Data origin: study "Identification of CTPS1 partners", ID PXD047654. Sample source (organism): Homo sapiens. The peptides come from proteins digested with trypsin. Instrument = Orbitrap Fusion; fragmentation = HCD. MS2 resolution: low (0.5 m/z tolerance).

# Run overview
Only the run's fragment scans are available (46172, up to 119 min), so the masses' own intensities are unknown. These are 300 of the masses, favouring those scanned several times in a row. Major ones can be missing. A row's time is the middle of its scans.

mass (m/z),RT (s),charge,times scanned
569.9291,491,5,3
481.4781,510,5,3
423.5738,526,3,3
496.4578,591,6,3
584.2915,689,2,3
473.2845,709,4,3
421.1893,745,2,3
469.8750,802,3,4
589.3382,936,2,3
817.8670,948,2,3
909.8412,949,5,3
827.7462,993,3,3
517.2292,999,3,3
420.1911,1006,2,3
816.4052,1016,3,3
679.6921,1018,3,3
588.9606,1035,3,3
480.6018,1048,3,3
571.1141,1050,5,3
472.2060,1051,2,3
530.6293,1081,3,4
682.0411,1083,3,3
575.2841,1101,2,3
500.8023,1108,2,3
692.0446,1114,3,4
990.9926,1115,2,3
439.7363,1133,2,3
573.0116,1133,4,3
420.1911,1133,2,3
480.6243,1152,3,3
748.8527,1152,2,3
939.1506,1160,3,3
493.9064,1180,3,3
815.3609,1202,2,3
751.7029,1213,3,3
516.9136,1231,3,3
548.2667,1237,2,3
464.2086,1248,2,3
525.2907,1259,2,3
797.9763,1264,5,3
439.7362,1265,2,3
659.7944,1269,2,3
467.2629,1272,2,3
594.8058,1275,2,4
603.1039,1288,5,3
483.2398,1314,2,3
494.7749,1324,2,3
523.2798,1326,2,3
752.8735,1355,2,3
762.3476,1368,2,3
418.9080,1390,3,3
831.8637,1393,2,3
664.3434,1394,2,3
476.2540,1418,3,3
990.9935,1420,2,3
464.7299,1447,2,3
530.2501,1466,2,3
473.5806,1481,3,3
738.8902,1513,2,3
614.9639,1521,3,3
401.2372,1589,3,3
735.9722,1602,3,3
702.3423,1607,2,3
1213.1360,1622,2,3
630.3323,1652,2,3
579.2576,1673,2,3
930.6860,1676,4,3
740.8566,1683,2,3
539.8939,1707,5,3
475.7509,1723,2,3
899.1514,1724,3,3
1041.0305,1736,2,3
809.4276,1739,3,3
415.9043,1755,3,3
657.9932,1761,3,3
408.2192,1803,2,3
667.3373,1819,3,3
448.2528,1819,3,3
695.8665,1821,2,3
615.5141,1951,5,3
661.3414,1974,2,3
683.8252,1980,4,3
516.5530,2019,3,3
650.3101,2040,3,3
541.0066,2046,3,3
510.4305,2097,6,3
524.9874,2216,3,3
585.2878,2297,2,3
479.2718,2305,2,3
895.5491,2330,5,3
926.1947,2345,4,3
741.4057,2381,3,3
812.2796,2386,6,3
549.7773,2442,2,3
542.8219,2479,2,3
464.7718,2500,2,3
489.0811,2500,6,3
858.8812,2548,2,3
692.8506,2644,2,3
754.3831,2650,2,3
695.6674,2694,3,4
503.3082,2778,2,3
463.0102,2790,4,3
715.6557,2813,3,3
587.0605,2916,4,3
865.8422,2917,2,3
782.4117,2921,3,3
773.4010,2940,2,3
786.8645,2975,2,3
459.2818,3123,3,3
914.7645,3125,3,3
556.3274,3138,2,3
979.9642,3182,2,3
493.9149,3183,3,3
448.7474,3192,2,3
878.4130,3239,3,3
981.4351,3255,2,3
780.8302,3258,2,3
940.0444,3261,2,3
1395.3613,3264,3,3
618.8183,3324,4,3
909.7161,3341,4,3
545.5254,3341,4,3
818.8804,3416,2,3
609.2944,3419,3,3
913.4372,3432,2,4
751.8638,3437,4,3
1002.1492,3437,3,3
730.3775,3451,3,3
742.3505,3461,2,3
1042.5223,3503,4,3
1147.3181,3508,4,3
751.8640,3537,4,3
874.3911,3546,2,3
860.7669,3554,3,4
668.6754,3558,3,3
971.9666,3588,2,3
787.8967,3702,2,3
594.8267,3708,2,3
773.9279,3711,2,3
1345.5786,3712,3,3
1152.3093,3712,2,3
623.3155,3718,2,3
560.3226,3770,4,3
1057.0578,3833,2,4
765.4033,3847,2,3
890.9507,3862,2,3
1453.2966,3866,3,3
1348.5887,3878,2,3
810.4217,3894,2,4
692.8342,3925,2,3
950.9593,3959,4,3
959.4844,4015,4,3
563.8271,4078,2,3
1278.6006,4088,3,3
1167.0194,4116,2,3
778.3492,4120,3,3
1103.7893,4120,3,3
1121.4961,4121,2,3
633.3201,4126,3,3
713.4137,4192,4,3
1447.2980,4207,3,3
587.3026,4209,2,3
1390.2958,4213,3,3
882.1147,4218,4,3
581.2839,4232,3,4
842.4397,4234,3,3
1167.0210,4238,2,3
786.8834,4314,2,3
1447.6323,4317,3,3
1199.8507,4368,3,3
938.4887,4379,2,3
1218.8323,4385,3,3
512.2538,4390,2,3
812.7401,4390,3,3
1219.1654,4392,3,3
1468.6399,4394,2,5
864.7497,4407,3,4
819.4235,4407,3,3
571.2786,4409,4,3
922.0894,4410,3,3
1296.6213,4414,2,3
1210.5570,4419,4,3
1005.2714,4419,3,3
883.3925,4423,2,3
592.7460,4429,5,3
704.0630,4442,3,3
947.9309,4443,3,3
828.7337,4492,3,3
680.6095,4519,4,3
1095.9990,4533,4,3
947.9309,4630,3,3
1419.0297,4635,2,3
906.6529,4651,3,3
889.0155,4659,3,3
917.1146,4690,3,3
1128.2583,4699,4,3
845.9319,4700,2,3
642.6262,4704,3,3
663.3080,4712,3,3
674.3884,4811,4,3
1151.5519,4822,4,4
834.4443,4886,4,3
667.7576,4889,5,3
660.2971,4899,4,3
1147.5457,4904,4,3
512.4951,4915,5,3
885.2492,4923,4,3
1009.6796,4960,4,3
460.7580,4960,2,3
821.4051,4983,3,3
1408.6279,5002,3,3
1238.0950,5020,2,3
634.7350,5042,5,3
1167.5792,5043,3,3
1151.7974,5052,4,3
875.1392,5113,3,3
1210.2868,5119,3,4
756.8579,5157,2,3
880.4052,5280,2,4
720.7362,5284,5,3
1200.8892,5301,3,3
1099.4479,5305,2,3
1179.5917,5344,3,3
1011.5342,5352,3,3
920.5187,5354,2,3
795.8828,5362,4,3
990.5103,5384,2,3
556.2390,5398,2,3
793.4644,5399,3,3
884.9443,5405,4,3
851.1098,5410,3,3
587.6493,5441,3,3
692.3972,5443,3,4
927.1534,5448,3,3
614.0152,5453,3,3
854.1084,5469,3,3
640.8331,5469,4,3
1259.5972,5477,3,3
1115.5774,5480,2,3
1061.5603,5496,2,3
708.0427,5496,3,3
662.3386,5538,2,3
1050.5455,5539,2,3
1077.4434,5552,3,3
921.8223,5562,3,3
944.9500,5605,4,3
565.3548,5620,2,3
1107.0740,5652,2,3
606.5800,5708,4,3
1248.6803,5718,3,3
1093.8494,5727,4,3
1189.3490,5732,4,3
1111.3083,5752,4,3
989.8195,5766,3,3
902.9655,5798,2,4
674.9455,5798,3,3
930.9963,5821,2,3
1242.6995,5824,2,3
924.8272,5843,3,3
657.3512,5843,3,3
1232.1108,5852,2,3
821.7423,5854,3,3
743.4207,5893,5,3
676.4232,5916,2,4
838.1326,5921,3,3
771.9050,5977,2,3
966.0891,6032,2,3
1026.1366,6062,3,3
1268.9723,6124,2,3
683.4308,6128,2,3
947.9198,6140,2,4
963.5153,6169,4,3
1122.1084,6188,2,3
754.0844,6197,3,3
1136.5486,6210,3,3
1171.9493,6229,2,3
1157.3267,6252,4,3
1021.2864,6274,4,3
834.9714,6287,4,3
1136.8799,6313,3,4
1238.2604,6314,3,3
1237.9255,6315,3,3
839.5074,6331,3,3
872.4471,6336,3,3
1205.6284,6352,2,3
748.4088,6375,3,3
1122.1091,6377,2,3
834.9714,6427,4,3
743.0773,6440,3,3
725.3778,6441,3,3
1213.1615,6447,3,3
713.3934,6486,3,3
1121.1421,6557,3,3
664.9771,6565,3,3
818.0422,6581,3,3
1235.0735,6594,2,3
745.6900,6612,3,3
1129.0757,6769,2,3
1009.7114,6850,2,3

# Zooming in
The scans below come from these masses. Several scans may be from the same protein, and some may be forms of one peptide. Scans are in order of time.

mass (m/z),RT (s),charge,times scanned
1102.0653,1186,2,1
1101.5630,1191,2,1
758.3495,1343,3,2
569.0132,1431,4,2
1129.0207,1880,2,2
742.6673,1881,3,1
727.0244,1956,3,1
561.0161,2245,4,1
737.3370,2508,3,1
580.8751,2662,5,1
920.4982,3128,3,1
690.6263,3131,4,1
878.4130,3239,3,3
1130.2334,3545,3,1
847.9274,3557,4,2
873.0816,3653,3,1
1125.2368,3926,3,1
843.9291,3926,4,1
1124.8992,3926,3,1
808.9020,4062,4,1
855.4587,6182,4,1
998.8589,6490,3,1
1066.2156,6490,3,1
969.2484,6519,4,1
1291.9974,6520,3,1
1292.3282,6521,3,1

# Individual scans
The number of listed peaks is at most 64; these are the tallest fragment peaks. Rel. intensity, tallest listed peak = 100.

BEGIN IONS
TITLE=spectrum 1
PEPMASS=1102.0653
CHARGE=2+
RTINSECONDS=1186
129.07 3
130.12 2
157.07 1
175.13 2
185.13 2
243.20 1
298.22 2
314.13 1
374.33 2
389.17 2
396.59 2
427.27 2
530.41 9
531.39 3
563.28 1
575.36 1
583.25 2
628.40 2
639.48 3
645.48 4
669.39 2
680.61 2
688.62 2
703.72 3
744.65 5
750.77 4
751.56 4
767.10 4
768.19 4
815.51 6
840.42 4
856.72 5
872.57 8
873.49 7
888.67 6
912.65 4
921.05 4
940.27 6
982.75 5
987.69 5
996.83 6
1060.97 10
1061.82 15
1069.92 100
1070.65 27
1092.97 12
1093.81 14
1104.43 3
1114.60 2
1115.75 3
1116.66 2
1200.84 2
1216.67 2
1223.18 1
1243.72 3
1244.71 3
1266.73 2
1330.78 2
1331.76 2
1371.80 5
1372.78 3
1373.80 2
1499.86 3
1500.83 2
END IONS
Sequences that fit:
- ALIEM(+15.99)EKQQQDQVDRNIK with an M+1 precursor (confident)
Source protein: Non-POU domain-containing octamer-binding protein (NONO, Q15233)
Matched peaks:
185.13 → b2
374.33 → y3
427.27 → b4
530.41 → y4
531.39 → y4 M+1
628.40 → y5-NH3
645.48 → y5
744.65 → y6
872.57 → y7
888.67 → y14++
987.69 → y8
1070.65 → b9-NH3
1092.97 → precursor-H2O++
1115.75 → y9
1116.66 → y9 M+1
1243.72 → y10
1244.71 → y10 M+1
1330.78 → b11
1331.76 → b11 M+1
1371.80 → y11
1372.78 → y11 M+1
1499.86 → y12
1500.83 → y12 M+1

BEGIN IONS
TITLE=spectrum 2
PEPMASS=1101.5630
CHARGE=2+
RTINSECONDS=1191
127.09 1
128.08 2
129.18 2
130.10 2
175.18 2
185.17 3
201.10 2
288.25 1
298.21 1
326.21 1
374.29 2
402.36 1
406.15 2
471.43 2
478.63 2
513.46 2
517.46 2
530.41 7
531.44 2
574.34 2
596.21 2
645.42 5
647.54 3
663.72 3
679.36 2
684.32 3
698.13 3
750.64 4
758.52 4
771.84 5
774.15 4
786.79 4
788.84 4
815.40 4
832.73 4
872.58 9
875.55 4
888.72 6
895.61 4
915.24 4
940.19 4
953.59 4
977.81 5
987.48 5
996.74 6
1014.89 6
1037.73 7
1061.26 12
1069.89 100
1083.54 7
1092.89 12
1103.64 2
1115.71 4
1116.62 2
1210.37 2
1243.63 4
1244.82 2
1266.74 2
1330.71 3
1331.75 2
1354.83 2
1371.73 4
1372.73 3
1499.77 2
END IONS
Sequences that fit:
- ALIEM(+15.99)EKQQQDQVDRNIK (confident)
Source protein: Non-POU domain-containing octamer-binding protein (NONO, Q15233)
Matched peaks:
129.18 → y1-H2O
185.17 → b2
374.29 → y3
513.46 → y4-NH3
530.41 → y4
531.44 → y4 M+1
574.34 → b5
645.42 → y5
750.64 → y12++
872.58 → y7
888.72 → y14++
987.48 → y8
1092.89 → precursor-H2O++
1115.71 → y9
1116.62 → y9 M+1
1243.63 → y10
1244.82 → y10 M+1
1330.71 → b11
1331.75 → b11 M+1
1371.73 → y11
1372.73 → y11 M+1

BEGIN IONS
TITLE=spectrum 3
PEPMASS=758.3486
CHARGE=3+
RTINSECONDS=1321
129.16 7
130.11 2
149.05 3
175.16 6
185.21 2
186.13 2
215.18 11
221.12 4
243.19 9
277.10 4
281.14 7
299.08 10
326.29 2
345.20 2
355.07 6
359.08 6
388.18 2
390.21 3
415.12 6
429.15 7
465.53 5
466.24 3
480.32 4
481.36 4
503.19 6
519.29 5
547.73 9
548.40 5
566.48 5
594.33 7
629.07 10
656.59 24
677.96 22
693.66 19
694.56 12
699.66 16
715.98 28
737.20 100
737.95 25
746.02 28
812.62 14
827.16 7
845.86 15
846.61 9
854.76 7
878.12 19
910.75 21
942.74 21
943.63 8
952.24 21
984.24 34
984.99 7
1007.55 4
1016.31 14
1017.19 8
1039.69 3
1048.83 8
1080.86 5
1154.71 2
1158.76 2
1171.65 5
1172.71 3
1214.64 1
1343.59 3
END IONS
Sequences that fit:
- LEM(+15.99)EMEAARHEHQVM(+15.99)LMR (tentative)
- LEM(+15.99)EMEAARHEHQVMLM(+15.99)R (doubtful)
These differ only in where the modification sits.
Source protein: Non-POU domain-containing octamer-binding protein (NONO, Q15233)
Matched peaks for the first candidate:
175.16 → y1
215.18 → a2
243.19 → b2
390.21 → b3
519.29 → b4
548.40 → y4-H2O
629.07 → y15+++
656.59 → b16+++
677.96 → y16+++
812.62 → y13++
845.86 → b14-NH3++ or b14-H2O++
878.12 → y14++
942.74 → y15++
984.24 → b16++
1016.31 → y16++
1214.64 → b10
1343.59 → b11

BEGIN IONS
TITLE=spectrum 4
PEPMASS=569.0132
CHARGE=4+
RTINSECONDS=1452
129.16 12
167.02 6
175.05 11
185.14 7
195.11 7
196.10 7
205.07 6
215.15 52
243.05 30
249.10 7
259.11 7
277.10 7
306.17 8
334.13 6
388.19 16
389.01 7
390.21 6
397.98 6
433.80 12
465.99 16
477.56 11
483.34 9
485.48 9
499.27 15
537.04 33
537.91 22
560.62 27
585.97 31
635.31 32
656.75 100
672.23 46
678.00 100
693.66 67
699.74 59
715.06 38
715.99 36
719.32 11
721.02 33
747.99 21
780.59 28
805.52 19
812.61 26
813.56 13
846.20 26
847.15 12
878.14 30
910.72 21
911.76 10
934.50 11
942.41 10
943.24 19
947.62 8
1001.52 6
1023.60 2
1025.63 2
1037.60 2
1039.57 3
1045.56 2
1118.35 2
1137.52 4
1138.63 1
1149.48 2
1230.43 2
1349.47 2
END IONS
Sequences that fit:
- LEM(+15.99)EMEAARHEHQVM(+15.99)LMR (fairly confident)
- LEM(+15.99)EMEAARHEHQVMLM(+15.99)R (doubtful)
These differ only in where the modification sits.
Source protein: Non-POU domain-containing octamer-binding protein (NONO, Q15233)
Matched peaks for the first candidate:
175.05 → y1
215.15 → a2
243.05 → b2
306.17 → y2
465.99 → y7++
499.27 → y12+++
537.04 → b13+++
585.97 → y14+++
656.75 → b16+++
672.23 → b11++
678.00 → y16+++
721.02 → y17+++
747.99 → y12++
812.61 → y13++
878.14 → y14++
942.41 → y15++

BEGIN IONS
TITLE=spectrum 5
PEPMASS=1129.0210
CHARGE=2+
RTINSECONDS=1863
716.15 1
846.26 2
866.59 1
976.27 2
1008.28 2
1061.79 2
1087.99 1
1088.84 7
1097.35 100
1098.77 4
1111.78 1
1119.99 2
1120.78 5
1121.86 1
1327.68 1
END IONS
Sequences that fit:
- LEMEMEAARHEHQVM(+15.99)LMR (tentative)
- LEMEMEAARHEHQVMLM(+15.99)R (doubtful)
These differ only in where the modification sits.
Source protein: Non-POU domain-containing octamer-binding protein (NONO, Q15233)
Matched peaks for the first candidate:
976.27 → b16++

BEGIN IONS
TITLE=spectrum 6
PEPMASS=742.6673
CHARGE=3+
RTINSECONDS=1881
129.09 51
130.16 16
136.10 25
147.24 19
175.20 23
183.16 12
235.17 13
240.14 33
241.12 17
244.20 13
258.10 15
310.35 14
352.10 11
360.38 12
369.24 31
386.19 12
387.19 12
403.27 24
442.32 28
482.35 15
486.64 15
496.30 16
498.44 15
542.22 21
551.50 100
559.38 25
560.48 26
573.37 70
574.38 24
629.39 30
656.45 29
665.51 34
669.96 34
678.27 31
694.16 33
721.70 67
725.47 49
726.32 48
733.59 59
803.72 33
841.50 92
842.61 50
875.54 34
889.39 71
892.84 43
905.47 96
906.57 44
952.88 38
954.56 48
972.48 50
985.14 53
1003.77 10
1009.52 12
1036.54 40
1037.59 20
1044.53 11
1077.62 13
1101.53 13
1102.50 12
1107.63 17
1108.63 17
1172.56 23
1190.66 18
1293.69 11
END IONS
Sequences that fit:
- EQEIRMGQM(+15.99)AMGGAM(+15.99)GINNR (tentative)
- EQEIRMGQM(+15.99)AM(+15.99)GGAMGINNR (tentative)
These differ only in where the modification sits.
Source protein: Non-POU domain-containing octamer-binding protein (NONO, Q15233)
Matched peaks for the first candidate:
175.20 → y1
240.14 → b2-H2O
258.10 → b2
369.24 → b3-H2O
386.19 → y3-NH3
387.19 → b3
403.27 → y3
482.35 → b4-H2O
486.64 → b8++
498.44 → y4-H2O
560.48 → b9++
573.37 → y5
574.38 → y5 M+1
656.45 → b5
905.47 → y9
906.57 → y9 M+1
954.56 → b8-H2O
972.48 → b8
985.14 → y18++
1036.54 → y10
1037.59 → y10 M+1
1101.53 → b9-H2O
1107.63 → y11
1172.56 → b10-H2O
1190.66 → b10

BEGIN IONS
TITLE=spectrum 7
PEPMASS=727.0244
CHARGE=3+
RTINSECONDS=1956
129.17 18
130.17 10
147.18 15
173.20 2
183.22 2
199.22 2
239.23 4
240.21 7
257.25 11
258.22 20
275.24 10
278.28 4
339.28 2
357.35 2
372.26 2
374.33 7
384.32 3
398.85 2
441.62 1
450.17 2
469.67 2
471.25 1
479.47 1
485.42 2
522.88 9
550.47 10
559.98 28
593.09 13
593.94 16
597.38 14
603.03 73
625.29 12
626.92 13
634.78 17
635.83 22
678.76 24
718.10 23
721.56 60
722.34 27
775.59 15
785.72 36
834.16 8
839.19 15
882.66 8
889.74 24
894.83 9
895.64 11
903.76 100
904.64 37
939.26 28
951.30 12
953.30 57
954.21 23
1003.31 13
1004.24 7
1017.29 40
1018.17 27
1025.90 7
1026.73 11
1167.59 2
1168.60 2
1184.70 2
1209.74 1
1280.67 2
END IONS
Sequences that fit:
- (-17.03)-QEELRRMEELHNQEVQK (confident)
Source protein: Non-POU domain-containing octamer-binding protein (NONO, Q15233)
Matched peaks:
129.17 → y1-H2O
147.18 → y1
257.25 → y2-H2O
258.22 → y2-NH3
275.24 → y2
357.35 → y3-NH3
374.33 → y3
485.42 → y4-H2O
559.98 → b13+++
593.09 → b9++
603.03 → b14+++
635.83 → b15+++
718.10 → b11++
839.19 → b13++
882.66 → y7
903.76 → b14++
953.30 → b15++
1017.29 → b16++
1167.59 → b9-NH3
1168.60 → b9-NH3 M+1
1280.67 → b10-NH3

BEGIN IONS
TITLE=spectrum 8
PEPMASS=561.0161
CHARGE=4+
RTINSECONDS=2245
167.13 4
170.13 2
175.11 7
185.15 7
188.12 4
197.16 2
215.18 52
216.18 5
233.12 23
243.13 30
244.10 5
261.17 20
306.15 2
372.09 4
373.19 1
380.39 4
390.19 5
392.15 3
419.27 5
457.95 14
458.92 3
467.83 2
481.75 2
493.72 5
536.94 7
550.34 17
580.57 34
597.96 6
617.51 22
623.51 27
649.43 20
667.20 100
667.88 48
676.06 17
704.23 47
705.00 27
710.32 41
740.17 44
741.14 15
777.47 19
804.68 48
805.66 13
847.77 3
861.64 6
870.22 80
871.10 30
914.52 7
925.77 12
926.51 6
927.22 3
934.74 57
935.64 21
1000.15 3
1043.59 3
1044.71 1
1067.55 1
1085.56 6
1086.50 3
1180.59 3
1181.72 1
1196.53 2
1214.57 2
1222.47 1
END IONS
Relative to scan 4, this peptide measures about 31.99 Da lighter. The peaks in common include scan 4's b2, y1 and y2. Shifted by that mass, divided by the ion's charge: scan 4's y16+++ to 667.20, y17+++ to 710.32.
Sequences that fit:
- LEMEMEAARHEHQVMLMR (confident)
Source protein: Non-POU domain-containing octamer-binding protein (NONO, Q15233)
Matched peaks:
175.11 → y1
215.18 → a2
243.13 → b2
306.15 → y2
419.27 → y3
457.95 → y7++
493.72 → y12+++
536.94 → y13+++
550.34 → y4
580.57 → y14+++
617.51 → y15-H2O+++
623.51 → y15+++
649.43 → y5
667.20 → y16+++
704.23 → y11++
710.32 → y17+++
740.17 → y12++
777.47 → y6
804.68 → y13++
870.22 → y14++
914.52 → y7
925.77 → y15-H2O++
934.74 → y15++
1000.15 → y16++
1043.59 → y8
1044.71 → y8 M+1

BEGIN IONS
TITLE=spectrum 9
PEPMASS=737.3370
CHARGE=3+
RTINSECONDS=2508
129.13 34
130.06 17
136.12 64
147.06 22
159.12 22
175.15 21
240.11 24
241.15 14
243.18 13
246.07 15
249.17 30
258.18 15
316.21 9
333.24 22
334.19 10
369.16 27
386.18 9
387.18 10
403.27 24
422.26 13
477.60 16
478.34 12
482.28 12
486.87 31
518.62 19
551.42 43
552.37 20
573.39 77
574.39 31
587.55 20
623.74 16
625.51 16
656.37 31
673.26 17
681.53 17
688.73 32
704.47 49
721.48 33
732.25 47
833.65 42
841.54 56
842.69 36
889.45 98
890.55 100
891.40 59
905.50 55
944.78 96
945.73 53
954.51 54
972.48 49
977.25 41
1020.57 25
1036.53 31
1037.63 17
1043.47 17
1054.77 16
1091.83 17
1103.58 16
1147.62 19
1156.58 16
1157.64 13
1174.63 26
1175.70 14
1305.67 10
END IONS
Sequences that fit:
- EQEIRMGQMAM(+15.99)GGAMGINNR (leaning)
- EQEIRMGQMAMGGAM(+15.99)GINNR (doubtful)
These differ only in where the modification sits.
Source protein: Non-POU domain-containing octamer-binding protein (NONO, Q15233)
Matched peaks for the first candidate:
175.15 → y1
240.11 → b2-H2O
258.18 → b2
369.16 → b3-H2O
386.18 → y3-NH3
387.18 → b3
403.27 → y3
482.28 → b4-H2O
486.87 → b8++
518.62 → y10++
573.39 → y5
574.39 → y5 M+1
656.37 → b5
704.47 → y6
889.45 → y9
954.51 → b8-H2O
972.48 → b8
977.25 → y18++
1036.53 → y10
1037.63 → y10 M+1
1103.58 → b9
1156.58 → b10-H2O
1157.64 → b10-H2O M+1
1174.63 → b10
1175.70 → b10 M+1

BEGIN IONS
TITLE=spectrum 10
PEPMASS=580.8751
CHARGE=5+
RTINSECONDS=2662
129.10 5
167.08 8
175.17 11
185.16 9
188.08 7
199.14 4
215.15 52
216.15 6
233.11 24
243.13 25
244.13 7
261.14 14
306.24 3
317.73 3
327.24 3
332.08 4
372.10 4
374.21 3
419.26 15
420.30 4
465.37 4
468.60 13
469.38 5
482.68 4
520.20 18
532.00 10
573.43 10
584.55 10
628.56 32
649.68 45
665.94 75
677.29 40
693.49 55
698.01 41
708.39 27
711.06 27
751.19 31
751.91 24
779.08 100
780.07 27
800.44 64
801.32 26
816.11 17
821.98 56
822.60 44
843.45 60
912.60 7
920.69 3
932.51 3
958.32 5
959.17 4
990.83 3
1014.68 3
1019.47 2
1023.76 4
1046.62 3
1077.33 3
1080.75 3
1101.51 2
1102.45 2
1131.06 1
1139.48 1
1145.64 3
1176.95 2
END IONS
Relative to scan 4, the neutral mass is about 627.32 Da heavier. Recurring here: that scan's b2, y1 and y2. Shifted by that mass, divided by the ion's charge: scan 4's y12+++ to 708.39 (y17+++ here).
Sequences that fit:
- LEMEM(+15.99)EAARHEHQVMLMRQDLMR (tentative)
- LEM(+15.99)EMEAARHEHQVMLMRQDLMR (doubtful)
- LEMEMEAARHEHQVM(+15.99)LMRQDLMR (doubtful)
These differ only in where the modification sits.
Source protein: Non-POU domain-containing octamer-binding protein (NONO, Q15233)
Matched peaks for the first candidate:
175.17 → y1
215.15 → a2
243.13 → b2
306.24 → y2
374.21 → b3
419.26 → y3
420.30 → y3 M+1
520.20 → y12+++
532.00 → y8++
708.39 → y17+++
711.06 → y11++
751.19 → y18+++
779.08 → b6 or y12++
800.44 → y19+++ or y6-H2O
843.45 → y20+++
912.60 → y14++
932.51 → y7-NH3
990.83 → y15++
1077.33 → b9

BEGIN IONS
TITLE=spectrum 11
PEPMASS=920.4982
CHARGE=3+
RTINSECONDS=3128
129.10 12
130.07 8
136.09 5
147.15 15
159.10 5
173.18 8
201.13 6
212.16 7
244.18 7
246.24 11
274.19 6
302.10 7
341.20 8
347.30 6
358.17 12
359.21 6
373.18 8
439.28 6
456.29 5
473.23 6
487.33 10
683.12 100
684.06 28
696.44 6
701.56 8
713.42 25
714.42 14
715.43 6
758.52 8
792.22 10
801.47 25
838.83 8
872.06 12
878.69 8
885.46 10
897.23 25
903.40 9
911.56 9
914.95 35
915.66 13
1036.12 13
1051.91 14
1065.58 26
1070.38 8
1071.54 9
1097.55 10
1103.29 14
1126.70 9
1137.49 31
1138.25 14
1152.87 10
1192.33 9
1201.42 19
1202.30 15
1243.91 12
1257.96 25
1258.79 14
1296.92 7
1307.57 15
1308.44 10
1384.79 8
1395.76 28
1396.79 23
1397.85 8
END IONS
Sequences that fit:
- APSSLSDAVPQRADHRVVGTIDQLVK (fairly confident)
Source protein: SURP and G-patch domain-containing protein 2 (SUGP2, Q8IX01)
Matched peaks:
129.10 → y1-H2O
147.15 → y1
244.18 → y4++
246.24 → y2
341.20 → y3-H2O
456.29 → b5
487.33 → y4
683.12 → y12++
701.56 → y19+++
801.47 → b23+++
838.83 → b24+++
872.06 → b25+++
885.46 → b17-H2O++
1051.91 → y19++
1071.54 → y10
1137.49 → b22++
1152.87 → y21++
1192.33 → b23-H2O++
1201.42 → b23++
1243.91 → y23-H2O++
1257.96 → b24++
1307.57 → b25++
1395.76 → b14
1396.79 → b14 M+1

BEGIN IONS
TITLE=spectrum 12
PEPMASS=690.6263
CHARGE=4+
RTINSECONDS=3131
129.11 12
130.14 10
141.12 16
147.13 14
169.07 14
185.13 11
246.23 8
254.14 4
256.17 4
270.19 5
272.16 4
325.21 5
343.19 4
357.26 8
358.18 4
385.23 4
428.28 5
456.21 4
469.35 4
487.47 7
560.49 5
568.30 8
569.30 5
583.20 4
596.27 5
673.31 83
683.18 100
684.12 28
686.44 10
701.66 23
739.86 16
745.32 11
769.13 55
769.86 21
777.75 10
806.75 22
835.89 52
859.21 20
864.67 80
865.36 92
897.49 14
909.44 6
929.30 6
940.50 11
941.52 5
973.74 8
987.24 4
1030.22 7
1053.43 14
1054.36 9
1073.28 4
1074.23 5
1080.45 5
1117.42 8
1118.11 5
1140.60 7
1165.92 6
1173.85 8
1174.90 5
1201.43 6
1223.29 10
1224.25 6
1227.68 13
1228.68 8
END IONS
The same neutral mass as scan 11, in a different charge state and at about the same time. The peaks in common include scan 11's b5, y1, y2, y12++ and y19+++.
Sequences that fit:
- APSSLSDAVPQRADHRVVGTIDQLVK (confident)
Source protein: SURP and G-patch domain-containing protein 2 (SUGP2, Q8IX01)
Matched peaks:
129.11 → y1-H2O
141.12 → a2
147.13 → y1
169.07 → b2
246.23 → y2
256.17 → b3
325.21 → b4-H2O
343.19 → b4
456.21 → b5
469.35 → y4-H2O
683.18 → y12++
686.44 → precursor-H2O++++
701.66 → y19+++
739.86 → y20+++
769.13 → y21+++
806.75 → y22+++
835.89 → b16-H2O++ or y23+++
864.67 → y24+++
1053.43 → b11
1054.36 → b11 M+1
1227.68 → y11
1228.68 → y11 M+1

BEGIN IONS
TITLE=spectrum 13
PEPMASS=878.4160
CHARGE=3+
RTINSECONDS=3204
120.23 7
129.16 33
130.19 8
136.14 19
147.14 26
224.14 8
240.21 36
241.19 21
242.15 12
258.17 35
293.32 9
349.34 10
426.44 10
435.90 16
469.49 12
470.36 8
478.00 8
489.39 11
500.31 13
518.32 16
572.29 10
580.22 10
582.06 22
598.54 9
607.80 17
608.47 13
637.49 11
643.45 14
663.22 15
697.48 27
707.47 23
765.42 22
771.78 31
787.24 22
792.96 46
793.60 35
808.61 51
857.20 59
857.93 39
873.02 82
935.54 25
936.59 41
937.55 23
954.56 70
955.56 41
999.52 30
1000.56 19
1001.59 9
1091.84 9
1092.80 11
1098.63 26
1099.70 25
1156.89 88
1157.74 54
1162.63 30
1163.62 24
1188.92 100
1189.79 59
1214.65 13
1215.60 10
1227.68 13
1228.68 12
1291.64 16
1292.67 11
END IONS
Sequences that fit:
- EQPPRFAQPGSFEYEYAM(+15.99)RWK (confident)
Source protein: Non-POU domain-containing octamer-binding protein (NONO, Q15233)
Matched peaks:
120.23 → Imm-F
129.16 → y1-H2O
136.14 → Imm-Y
147.14 → y1
240.21 → b2-H2O
258.17 → b2
435.90 → y6++
478.00 → b8++
489.39 → y3
500.31 → y7++
582.06 → y8++
598.54 → b11++
608.47 → b5
707.47 → y5
792.96 → y19+++
936.59 → b8-H2O
954.56 → b8
955.56 → b8 M+1
999.52 → y7
1000.56 → y7 M+1
1091.84 → y17++
1162.63 → y8
1163.62 → y8 M+1
1188.92 → y19++
1291.64 → y9
1292.67 → y9 M+1

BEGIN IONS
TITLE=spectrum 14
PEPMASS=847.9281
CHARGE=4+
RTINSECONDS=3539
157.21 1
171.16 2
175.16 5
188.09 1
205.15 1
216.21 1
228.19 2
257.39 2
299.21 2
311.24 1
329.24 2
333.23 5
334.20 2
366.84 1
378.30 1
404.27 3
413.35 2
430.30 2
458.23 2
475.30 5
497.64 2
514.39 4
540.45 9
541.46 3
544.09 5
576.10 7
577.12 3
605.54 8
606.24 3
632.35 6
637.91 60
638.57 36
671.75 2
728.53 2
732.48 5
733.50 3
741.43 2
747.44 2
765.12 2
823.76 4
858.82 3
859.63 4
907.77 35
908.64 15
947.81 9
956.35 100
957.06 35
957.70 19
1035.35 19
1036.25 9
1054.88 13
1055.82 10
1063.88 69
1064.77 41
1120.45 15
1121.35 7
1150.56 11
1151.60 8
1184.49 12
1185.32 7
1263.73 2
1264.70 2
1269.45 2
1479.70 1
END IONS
Sequences that fit:
- FGQAATM(+15.99)EGIGAIGGTPPAFNRAAPGAEFAPNKR (confident)
Source protein: Non-POU domain-containing octamer-binding protein (NONO, Q15233)
Matched peaks:
175.16 → y1
205.15 → b2
333.23 → b3
404.27 → b4
475.30 → b5
514.39 → y4
540.45 → b11++
544.09 → y10++
605.54 → y17+++
637.91 → y18+++
732.48 → y6
747.44 → y22+++
823.76 → y15++
907.77 → y17++
956.35 → y18++
1035.35 → y20++
1054.88 → y21-H2O++ or y21-NH3++
1063.88 → y21++
1120.45 → y22++
1150.56 → b12
1151.60 → b12 M+1
1184.49 → y24++
1263.73 → b13
1264.70 → b13 M+1

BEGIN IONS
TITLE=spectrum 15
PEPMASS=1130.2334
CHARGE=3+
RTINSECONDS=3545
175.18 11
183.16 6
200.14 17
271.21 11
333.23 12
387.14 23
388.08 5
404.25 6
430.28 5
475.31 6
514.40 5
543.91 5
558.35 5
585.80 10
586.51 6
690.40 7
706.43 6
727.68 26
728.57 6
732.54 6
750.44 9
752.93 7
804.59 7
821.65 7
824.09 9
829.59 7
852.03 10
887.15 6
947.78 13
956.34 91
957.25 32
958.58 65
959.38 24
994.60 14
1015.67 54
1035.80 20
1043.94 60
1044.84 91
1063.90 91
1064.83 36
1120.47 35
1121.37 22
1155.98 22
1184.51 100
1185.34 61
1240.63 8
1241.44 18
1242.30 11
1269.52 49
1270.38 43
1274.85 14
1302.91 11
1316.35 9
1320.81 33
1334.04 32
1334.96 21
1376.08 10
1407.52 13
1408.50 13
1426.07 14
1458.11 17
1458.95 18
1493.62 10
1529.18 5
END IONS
Same neutral mass as scan 14, at another charge and at about the same time. Recurring here: scan 14's y1, y4, y6, y10++, y18++, y21++, y22++ and y24++.
Sequences that fit:
- FGQAATM(+15.99)EGIGAIGGTPPAFNRAAPGAEFAPNKR (confident)
Source protein: Non-POU domain-containing octamer-binding protein (NONO, Q15233)
Matched peaks:
175.18 → y1
333.23 → b3
387.14 → b4-NH3
388.08 → b4-NH3 M+1
404.25 → b4
475.31 → b5
514.40 → y4
543.91 → y10++
558.35 → b6-H2O
690.40 → y20+++
706.43 → b7-NH3
732.54 → y6
956.34 → y18++
1063.90 → y21++
1120.47 → y22++
1155.98 → y23++
1184.51 → y24++
1240.63 → y25++
1269.52 → y26++
1334.04 → y27++
1407.52 → y28++
1458.11 → y29++
1493.62 → y30++
1529.18 → y31++

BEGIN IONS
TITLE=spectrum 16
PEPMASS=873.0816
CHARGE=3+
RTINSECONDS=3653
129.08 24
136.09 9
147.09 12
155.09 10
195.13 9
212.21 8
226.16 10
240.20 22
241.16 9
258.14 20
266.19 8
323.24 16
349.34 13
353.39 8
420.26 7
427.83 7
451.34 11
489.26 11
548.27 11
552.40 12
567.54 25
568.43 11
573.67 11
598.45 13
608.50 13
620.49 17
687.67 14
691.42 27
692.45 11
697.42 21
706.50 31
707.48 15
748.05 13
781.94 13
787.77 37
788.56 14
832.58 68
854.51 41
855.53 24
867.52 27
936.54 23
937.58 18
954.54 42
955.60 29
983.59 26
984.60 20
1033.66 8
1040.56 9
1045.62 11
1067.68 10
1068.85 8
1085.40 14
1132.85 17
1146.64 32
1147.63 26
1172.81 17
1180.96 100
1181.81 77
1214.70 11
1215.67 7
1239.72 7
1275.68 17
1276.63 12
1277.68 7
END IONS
Relative to scan 13, the neutral mass is about 16.00 Da lighter. Shared peaks include that scan's b2, b5, b8, b11++, y1 and y3. Shifted by that mass, divided by the ion's charge: scan 13's y5 to 691.42, y6++ to 427.83, y7 to 983.59, y8 to 1146.64, y9 to 1275.68.
Sequences that fit:
- EQPPRFAQPGSFEYEYAMRWK (confident)
Source protein: Non-POU domain-containing octamer-binding protein (NONO, Q15233)
Matched peaks:
136.09 → Imm-Y
147.09 → y1
240.20 → b2-H2O
258.14 → b2
427.83 → y6++
489.26 → y3
598.45 → b11++
608.50 → b5
620.49 → y4
691.42 → y5
692.45 → y5 M+1
787.77 → y19+++
832.58 → y13++
854.51 → y6
855.53 → y6 M+1
867.52 → precursor-H2O+++
936.54 → b8-H2O
954.54 → b8
955.60 → b8 M+1
983.59 → y7
984.60 → y7 M+1
1033.66 → b9-H2O
1146.64 → y8
1147.63 → y8 M+1
1180.96 → y19++
1275.68 → y9
1276.63 → y9 M+1

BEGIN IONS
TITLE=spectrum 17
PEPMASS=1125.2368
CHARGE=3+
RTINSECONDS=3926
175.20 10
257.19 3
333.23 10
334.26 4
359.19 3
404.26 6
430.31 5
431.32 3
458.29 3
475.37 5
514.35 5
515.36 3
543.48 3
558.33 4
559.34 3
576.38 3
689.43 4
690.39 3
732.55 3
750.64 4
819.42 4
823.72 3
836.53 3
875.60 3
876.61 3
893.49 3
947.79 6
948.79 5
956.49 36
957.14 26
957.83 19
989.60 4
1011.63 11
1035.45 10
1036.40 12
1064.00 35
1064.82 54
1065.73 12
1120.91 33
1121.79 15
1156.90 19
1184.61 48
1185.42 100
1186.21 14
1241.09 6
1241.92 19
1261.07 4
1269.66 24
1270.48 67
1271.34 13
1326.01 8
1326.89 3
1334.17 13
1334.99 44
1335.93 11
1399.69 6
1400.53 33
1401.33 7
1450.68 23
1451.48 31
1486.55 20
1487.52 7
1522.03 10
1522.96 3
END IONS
Against scan 15, the neutral mass is about 14.99 Da lighter. The peaks in common include scan 15's y6, y18++, y21++, y22++, y24++, y25++, y26++ and y27++. Moved by the same mass, divided by the ion's charge: scan 15's y28++ to 1399.69, y29++ to 1450.68.
Sequences that fit:
- FGQAATMEGIGAIGGTPPAFN(+0.98)RAAPGAEFAPNKR (fairly confident)
Source protein: Non-POU domain-containing octamer-binding protein (NONO, Q15233)
Matched peaks:
175.20 → y1
333.23 → b3
404.26 → b4
458.29 → b5-NH3
475.37 → b5
514.35 → y4
558.33 → b6-H2O
576.38 → b6
689.43 → b7-H2O
732.55 → y6
750.64 → y14++
819.42 → b8-NH3
836.53 → b8
893.49 → b9
956.49 → y18++
989.60 → y9
1035.45 → y20++ or a11
1064.00 → y21++
1120.91 → y22++
1184.61 → y24++
1241.09 → y25++
1269.66 → y26++
1334.17 → y27++
1399.69 → y28++
1450.68 → y29++

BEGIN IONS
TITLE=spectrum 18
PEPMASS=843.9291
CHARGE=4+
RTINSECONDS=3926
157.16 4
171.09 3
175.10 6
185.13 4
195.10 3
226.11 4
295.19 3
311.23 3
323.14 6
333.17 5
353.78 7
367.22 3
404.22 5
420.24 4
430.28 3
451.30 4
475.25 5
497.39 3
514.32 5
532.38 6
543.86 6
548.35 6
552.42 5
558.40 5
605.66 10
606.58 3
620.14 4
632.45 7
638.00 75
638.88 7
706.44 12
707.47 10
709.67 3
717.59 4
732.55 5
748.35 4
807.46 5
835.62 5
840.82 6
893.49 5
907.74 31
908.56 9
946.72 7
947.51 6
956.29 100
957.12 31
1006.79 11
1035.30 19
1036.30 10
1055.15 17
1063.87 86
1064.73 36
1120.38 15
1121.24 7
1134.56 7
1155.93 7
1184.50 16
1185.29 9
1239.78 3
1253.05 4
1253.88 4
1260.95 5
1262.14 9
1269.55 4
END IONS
Against scan 17, this peptide measures about 1.00 Da lighter. Shared peaks include that scan's b9, y6, y18++, y21++, y24++ and y26++.
Sequences that fit:
- FGQAATMEGIGAIGGTPPAFNRAAPGAEFAPNKR (confident)
Source protein: Non-POU domain-containing octamer-binding protein (NONO, Q15233)
Matched peaks:
558.40 → b6-H2O
605.66 → y17+++
638.00 → y18+++
732.55 → y6
893.49 → b9
907.74 → y17++
956.29 → y18++
1006.79 → y19++ or b10
1035.30 → y20++
1063.87 → y21++
1120.38 → y22++
1155.93 → y23++
1184.50 → y24++
1269.55 → y26++

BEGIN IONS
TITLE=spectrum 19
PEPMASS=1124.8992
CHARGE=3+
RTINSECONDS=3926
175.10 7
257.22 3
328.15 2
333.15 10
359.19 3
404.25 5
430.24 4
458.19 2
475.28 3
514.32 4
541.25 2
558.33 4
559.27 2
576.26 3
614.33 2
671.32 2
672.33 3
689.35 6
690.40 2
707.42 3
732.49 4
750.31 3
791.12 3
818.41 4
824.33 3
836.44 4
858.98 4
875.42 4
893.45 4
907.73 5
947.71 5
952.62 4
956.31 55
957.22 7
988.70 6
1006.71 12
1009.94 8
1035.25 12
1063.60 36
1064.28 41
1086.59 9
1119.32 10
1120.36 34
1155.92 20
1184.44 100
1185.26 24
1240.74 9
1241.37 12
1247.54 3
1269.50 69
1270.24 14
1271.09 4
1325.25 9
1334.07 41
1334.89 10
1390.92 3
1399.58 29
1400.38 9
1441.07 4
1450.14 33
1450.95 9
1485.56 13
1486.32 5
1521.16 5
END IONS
Same neutral mass as scan 18, in a different charge state and at about the same time. The peaks in common include that scan's y6, y17++, y18++, y20++, y22++, y23++, y24++ and y26++.
Sequences that fit:
- FGQAATMEGIGAIGGTPPAFNRAAPGAEFAPNKR (confident)
Source protein: Non-POU domain-containing octamer-binding protein (NONO, Q15233)
Matched peaks:
175.10 → y1
333.15 → b3
404.25 → b4
475.28 → b5
514.32 → y4
558.33 → b6-H2O
576.26 → b6
689.35 → b7-H2O
707.42 → b7
732.49 → y6
818.41 → b8-H2O
836.44 → b8
858.98 → y16++
875.42 → b9-H2O
893.45 → b9
907.73 → y17++
956.31 → y18++
1006.71 → y19++ or b10
1035.25 → y20++
1063.60 → b11 or y21++
1086.59 → y10
1119.32 → precursor-H2O+++
1120.36 → y22++
1155.92 → y23++
1184.44 → y24++
1240.74 → y25++
1269.50 → y26++
1334.07 → y27++
1399.58 → y28++
1450.14 → y29++
1485.56 → y30++
1521.16 → y31++

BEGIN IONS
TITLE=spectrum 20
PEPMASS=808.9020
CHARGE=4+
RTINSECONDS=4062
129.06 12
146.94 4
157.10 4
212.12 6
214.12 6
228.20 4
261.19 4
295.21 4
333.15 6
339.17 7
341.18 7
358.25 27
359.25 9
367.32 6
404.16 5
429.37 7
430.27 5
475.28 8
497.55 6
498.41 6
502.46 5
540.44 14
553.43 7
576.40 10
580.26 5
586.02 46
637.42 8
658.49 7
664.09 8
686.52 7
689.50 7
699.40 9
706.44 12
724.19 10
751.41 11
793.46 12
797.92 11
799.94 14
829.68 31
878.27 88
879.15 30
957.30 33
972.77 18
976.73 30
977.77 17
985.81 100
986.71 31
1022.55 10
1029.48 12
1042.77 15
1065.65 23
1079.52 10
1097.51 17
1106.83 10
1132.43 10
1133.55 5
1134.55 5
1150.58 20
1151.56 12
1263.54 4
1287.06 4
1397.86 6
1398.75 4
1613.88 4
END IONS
Against scan 15, the neutral mass is about 156.10 Da lighter. Recurring here: that scan's b3, b4 and b5. Moved by the same mass, divided by the ion's charge: that scan's y4 to 358.25 (y3 here), y18++ to 878.27 (y17++ here), y21++ to 985.81 (y20++ here).
Sequences that fit:
- FGQAATM(+15.99)EGIGAIGGTPPAFNRAAPGAEFAPNK (confident)
Source protein: Non-POU domain-containing octamer-binding protein (NONO, Q15233)
Matched peaks:
129.06 → y1-H2O
146.94 → y1
261.19 → y2
333.15 → b3
341.18 → y3-NH3
358.25 → y3
359.25 → y3 M+1
404.16 → b4
429.37 → y4
475.28 → b5
540.44 → b11++
553.43 → y16+++
576.40 → y5 or b6
586.02 → y17+++
829.68 → y16++
878.27 → y17++
957.30 → y19++
976.73 → y20-H2O++
985.81 → y20++
1022.55 → b10
1029.48 → y32+++
1079.52 → b11
1097.51 → y23-NH3++ or y23-H2O++
1132.43 → b12-H2O
1150.58 → b12
1151.56 → b12 M+1
1263.54 → b13

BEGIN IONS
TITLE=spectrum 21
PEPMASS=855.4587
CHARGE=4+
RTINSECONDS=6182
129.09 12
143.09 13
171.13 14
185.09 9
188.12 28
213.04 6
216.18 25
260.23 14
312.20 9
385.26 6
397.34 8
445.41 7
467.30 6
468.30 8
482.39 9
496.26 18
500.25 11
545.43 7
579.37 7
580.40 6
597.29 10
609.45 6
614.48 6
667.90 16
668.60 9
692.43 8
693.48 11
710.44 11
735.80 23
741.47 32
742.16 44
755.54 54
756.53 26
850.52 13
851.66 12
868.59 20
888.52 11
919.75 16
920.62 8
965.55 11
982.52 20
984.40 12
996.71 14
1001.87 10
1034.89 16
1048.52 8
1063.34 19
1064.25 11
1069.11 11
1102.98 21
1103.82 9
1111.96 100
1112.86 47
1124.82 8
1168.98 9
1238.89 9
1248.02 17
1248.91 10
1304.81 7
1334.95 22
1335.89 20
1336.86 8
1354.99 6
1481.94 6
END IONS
Sequences that fit:
- NTPSPDVTLGTNPGTEDIQFPIQKIPLGLDLK (confident)
Source protein: SURP and G-patch domain-containing protein 2 (SUGP2, Q8IX01)
Matched peaks:
129.09 → y1-H2O
188.12 → a2 or y3++
216.18 → b2
260.23 → y2
545.43 → y5
741.47 → y13++ or y20+++
755.54 → y7
756.53 → y7 M+1
850.52 → y8-H2O
868.59 → y8
919.75 → y16++
965.55 → b10-NH3
982.52 → b10
984.40 → y17++
996.71 → y9
1034.89 → y18++
1063.34 → y19++
1111.96 → y20++
1124.82 → y10
1168.98 → y21++
1238.89 → y23-H2O++
1248.02 → y23++
1334.95 → y12
1335.89 → y12 M+1
1354.99 → y25++
1481.94 → y13

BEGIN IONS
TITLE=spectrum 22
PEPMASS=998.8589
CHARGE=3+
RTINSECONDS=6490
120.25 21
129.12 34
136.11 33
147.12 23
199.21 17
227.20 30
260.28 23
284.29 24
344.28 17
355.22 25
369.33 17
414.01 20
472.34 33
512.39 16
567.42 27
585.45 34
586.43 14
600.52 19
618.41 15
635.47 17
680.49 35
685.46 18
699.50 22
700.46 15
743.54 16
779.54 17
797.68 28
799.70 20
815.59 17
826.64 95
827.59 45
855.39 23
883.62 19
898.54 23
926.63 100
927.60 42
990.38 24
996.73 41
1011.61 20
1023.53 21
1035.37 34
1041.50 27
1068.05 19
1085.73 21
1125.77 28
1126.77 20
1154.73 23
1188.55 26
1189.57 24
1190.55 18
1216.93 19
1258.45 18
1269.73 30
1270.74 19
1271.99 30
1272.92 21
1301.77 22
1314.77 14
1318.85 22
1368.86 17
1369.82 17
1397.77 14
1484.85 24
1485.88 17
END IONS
Sequences that fit:
- FPRPVTVEPMDQLDDEEGLPEKLVIK (confident)
Source protein: Non-POU domain-containing octamer-binding protein (NONO, Q15233)
Matched peaks:
120.25 → Imm-F
129.12 → y1-H2O
147.12 → y1
227.20 → b2-H2O
260.28 → y2
414.01 → y7++
472.34 → y4
512.39 → b9++
600.52 → y5
635.47 → b11++
680.49 → b6-H2O
685.46 → y12++
699.50 → b12++
779.54 → b7-H2O
797.68 → b7
799.70 → y14++
826.64 → y7
827.59 → y7 M+1
926.63 → b8
927.60 → b8 M+1
996.73 → y9
1023.53 → b9
1035.37 → y18++
1125.77 → y10
1126.77 → y10 M+1
1154.73 → b10
1269.73 → b11
1270.74 → b11 M+1
1318.85 → b23++
1369.82 → y12
1397.77 → b12
1484.85 → y13
1485.88 → y13 M+1

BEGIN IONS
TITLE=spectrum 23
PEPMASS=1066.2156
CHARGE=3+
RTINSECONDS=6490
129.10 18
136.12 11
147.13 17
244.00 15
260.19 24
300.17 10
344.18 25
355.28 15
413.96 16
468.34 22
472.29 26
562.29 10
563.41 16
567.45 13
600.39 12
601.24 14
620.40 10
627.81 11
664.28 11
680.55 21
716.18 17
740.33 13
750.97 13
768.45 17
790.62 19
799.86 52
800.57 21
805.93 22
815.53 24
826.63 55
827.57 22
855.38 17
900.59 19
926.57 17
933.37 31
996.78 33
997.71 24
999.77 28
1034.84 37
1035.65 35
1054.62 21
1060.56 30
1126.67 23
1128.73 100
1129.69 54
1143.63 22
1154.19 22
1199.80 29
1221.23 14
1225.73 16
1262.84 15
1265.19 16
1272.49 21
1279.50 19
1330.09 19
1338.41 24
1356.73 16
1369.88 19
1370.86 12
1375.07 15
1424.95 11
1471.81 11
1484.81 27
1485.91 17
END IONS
Compared with scan 22, this peptide measures about 202.07 Da heavier. The peaks in common include scan 22's y4, y5, y7, y7++, y9, y12, y13 and y14++. Shifted by that mass: scan 22's b7 to 999.77 (b9 here), b8 to 1128.73 (b10 here), b9 to 1225.73 (b11 here), b10 to 1356.73 (b12 here), b11 to 1471.81 (b13 here).
Sequences that fit:
- TTFPRPVTVEPMDQLDDEEGLPEKLVIK (confident)
Source protein: Non-POU domain-containing octamer-binding protein (NONO, Q15233)
Matched peaks:
129.10 → y1-H2O
147.13 → y1
260.19 → y2
413.96 → y7++
472.29 → y4
563.41 → y10++
600.39 → y5
799.86 → y14++
800.57 → b14++
826.63 → y7
827.57 → y7 M+1
900.59 → b8
996.78 → y9
997.71 → y9 M+1
999.77 → b9
1034.84 → y18++
1060.56 → precursor-H2O+++
1128.73 → b10
1199.80 → y21++
1225.73 → b11
1356.73 → b12
1369.88 → y12
1370.86 → y12 M+1
1471.81 → b13
1484.81 → y13
1485.91 → y13 M+1

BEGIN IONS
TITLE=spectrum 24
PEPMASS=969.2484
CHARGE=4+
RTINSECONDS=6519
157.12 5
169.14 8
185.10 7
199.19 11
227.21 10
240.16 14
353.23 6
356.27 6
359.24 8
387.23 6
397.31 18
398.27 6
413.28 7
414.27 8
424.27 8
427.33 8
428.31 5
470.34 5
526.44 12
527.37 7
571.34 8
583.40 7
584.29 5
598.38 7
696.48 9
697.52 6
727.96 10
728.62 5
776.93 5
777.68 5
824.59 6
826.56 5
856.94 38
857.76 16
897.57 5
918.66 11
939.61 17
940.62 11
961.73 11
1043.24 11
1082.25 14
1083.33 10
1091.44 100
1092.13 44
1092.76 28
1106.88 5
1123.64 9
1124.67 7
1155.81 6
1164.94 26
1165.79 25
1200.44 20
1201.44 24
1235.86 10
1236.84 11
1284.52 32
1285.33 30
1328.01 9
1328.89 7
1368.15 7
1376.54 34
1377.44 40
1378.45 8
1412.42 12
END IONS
Sequences that fit:
- ILEAVGLQDIAPSPAAFPNFEDSTLFGREYIDHLK (confident)
Source protein: SURP and G-patch domain-containing protein 2 (SUGP2, Q8IX01)
Matched peaks:
199.19 → a2 or y3++
227.21 → b2
356.27 → b3
397.31 → y3
398.27 → y3 M+1
427.33 → b4
526.44 → b5
583.40 → b6
696.48 → b7
727.96 → y18+++
776.93 → y19+++
824.59 → b8
939.61 → b9
940.62 → b9 M+1
1082.25 → b21-H2O++ or y18-H2O++
1091.44 → y18++ or b21++
1092.13 → y29-H2O+++
1123.64 → b11
1124.67 → b11 M+1
1155.81 → y19-H2O++
1164.94 → y19++
1200.44 → y20++
1235.86 → y21++
1284.52 → y22++
1328.01 → y23++
1376.54 → y24++

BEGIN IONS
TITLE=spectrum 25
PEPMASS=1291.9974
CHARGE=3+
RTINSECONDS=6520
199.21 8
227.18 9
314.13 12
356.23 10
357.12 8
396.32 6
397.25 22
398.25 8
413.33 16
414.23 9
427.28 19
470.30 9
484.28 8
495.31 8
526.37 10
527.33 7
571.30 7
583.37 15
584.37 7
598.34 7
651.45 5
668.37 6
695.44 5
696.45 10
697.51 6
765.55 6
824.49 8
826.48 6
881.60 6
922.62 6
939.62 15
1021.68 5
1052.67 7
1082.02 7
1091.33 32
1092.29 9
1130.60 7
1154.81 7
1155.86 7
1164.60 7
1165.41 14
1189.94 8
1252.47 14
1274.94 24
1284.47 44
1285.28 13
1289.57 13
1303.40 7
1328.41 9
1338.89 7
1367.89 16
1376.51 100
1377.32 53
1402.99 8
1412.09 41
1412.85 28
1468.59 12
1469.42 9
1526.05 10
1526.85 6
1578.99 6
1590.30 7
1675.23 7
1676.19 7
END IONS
Same neutral mass as scan 24, in a different charge state and at about the same time. The peaks in common include that scan's b6, b7, b8, b9, y3, y19++, y22++ and y24++.
Sequences that fit:
- ILEAVGLQDIAPSPAAFPNFEDSTLFGREYIDHLK (confident)
Source protein: SURP and G-patch domain-containing protein 2 (SUGP2, Q8IX01)
Matched peaks:
227.18 → b2
356.23 → b3
397.25 → y3
398.25 → y3 M+1
427.28 → b4
470.30 → b9++
495.31 → y4-NH3
526.37 → b5
583.37 → b6
584.37 → b6 M+1
668.37 → a7
696.45 → b7
824.49 → b8
922.62 → b9-NH3
939.62 → b9
1052.67 → b10
1091.33 → b21++ or y18++
1130.60 → y9
1164.60 → y19++
1284.47 → y22++
1376.51 → y24++
1412.09 → y25++
1468.59 → y26++
1526.05 → y27++
1578.99 → y13

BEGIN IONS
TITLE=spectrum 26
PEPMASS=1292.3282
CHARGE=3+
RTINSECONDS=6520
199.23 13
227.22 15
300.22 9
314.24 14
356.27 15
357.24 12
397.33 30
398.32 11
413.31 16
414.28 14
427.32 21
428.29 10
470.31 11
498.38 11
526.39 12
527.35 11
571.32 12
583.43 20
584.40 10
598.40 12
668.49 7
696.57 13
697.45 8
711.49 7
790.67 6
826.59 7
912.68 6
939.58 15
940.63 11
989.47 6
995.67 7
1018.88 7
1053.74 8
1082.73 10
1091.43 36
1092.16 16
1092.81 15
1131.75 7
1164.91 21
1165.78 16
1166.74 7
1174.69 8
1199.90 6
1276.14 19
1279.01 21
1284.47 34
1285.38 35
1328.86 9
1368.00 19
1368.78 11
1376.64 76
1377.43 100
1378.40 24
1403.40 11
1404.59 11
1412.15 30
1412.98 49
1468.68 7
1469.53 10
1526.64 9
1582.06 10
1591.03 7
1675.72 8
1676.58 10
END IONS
Sequences that fit:
- ILEAVGLQDIAPSPAAFPNFEDSTLFGR(+0.98)EYIDHLK (doubtful)
- ILEAVGLQDIAPSPAAFPN(+0.98)FEDSTLFGREYIDHLK (doubtful)
These differ only in where the modification sits.
Source protein: SURP and G-patch domain-containing protein 2 (SUGP2, Q8IX01), if the peptide is right
Matched peaks for the first candidate:
199.23 → a2 or y3++
227.22 → b2
356.27 → b3
397.33 → y3
398.32 → y3 M+1
427.32 → b4
470.31 → b9++
498.38 → a5
526.39 → b5
583.43 → b6
668.49 → a7
696.57 → b7 or y11++
790.67 → y13++
912.68 → y15++
939.58 → b9
940.63 → b9 M+1
1091.43 → b21++ or y18++
1131.75 → y9
1284.47 → y22++
1376.64 → y24++
1403.40 → y25-H2O++
1412.15 → y25++
1468.68 → y26++
1526.64 → y27++
1675.72 → y30++

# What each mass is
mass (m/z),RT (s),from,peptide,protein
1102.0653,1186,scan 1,ALIEM(+15.99)EKQQQDQVDRNIK with an M+1 precursor,NONO
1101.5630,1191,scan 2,ALIEM(+15.99)EKQQQDQVDRNIK,NONO
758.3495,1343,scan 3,LEM(+15.99)EMEAARHEHQVM(+15.99)LMR (site uncertain),NONO
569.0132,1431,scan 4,LEM(+15.99)EMEAARHEHQVM(+15.99)LMR (site uncertain),NONO
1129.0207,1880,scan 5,LEMEMEAARHEHQVM(+15.99)LMR (site uncertain),NONO
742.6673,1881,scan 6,EQEIRMGQM(+15.99)AMGGAM(+15.99)GINNR (site uncertain),NONO
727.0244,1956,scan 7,(-17.03)-QEELRRMEELHNQEVQK,NONO
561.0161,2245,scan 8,LEMEMEAARHEHQVMLMR,NONO
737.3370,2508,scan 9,EQEIRMGQMAM(+15.99)GGAMGINNR (site uncertain),NONO
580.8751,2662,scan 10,LEMEM(+15.99)EAARHEHQVMLMRQDLMR (site uncertain),NONO
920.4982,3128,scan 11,APSSLSDAVPQRADHRVVGTIDQLVK,SUGP2
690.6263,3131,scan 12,APSSLSDAVPQRADHRVVGTIDQLVK,SUGP2
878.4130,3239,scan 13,EQPPRFAQPGSFEYEYAM(+15.99)RWK,NONO
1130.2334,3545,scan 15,FGQAATM(+15.99)EGIGAIGGTPPAFNRAAPGAEFAPNKR,NONO
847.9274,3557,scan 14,FGQAATM(+15.99)EGIGAIGGTPPAFNRAAPGAEFAPNKR,NONO
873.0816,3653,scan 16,EQPPRFAQPGSFEYEYAMRWK,NONO
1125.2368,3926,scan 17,FGQAATMEGIGAIGGTPPAFN(+0.98)RAAPGAEFAPNKR,NONO
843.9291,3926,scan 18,FGQAATMEGIGAIGGTPPAFNRAAPGAEFAPNKR,NONO
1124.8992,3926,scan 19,FGQAATMEGIGAIGGTPPAFNRAAPGAEFAPNKR,NONO
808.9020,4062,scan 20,FGQAATM(+15.99)EGIGAIGGTPPAFNRAAPGAEFAPNK,NONO
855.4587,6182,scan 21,NTPSPDVTLGTNPGTEDIQFPIQKIPLGLDLK,SUGP2
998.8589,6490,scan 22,FPRPVTVEPMDQLDDEEGLPEKLVIK,NONO
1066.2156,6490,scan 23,TTFPRPVTVEPMDQLDDEEGLPEKLVIK,NONO
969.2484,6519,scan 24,ILEAVGLQDIAPSPAAFPNFEDSTLFGREYIDHLK,SUGP2
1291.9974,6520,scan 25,ILEAVGLQDIAPSPAAFPNFEDSTLFGREYIDHLK,SUGP2
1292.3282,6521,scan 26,ILEAVGLQDIAPSPAAFPNFEDSTLFGR(+0.98)EYIDHLK (only a guess),"SUGP2, if the peptide is right"

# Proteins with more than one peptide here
- Scans 1, 2, 3, 4, 5, 6, 7, 8, 9, 10, 13, 14, 15, 16, 17, 18, 19, 20, 22 and 23: 10 peptides of Non-POU domain-containing octamer-binding protein (NONO, Q15233). These scans cover residues 216-243, 252-290, 296-318, 320-336, 379-398 and 435-468 of its 471 residues.
- Scans 11, 12, 21, 24 and 25: 3 peptides of SURP and G-patch domain-containing protein 2 (SUGP2, Q8IX01). These scans cover residues 274-305, 498-532 and 570-595 of its 1082 residues. Scan 26 may belong here too.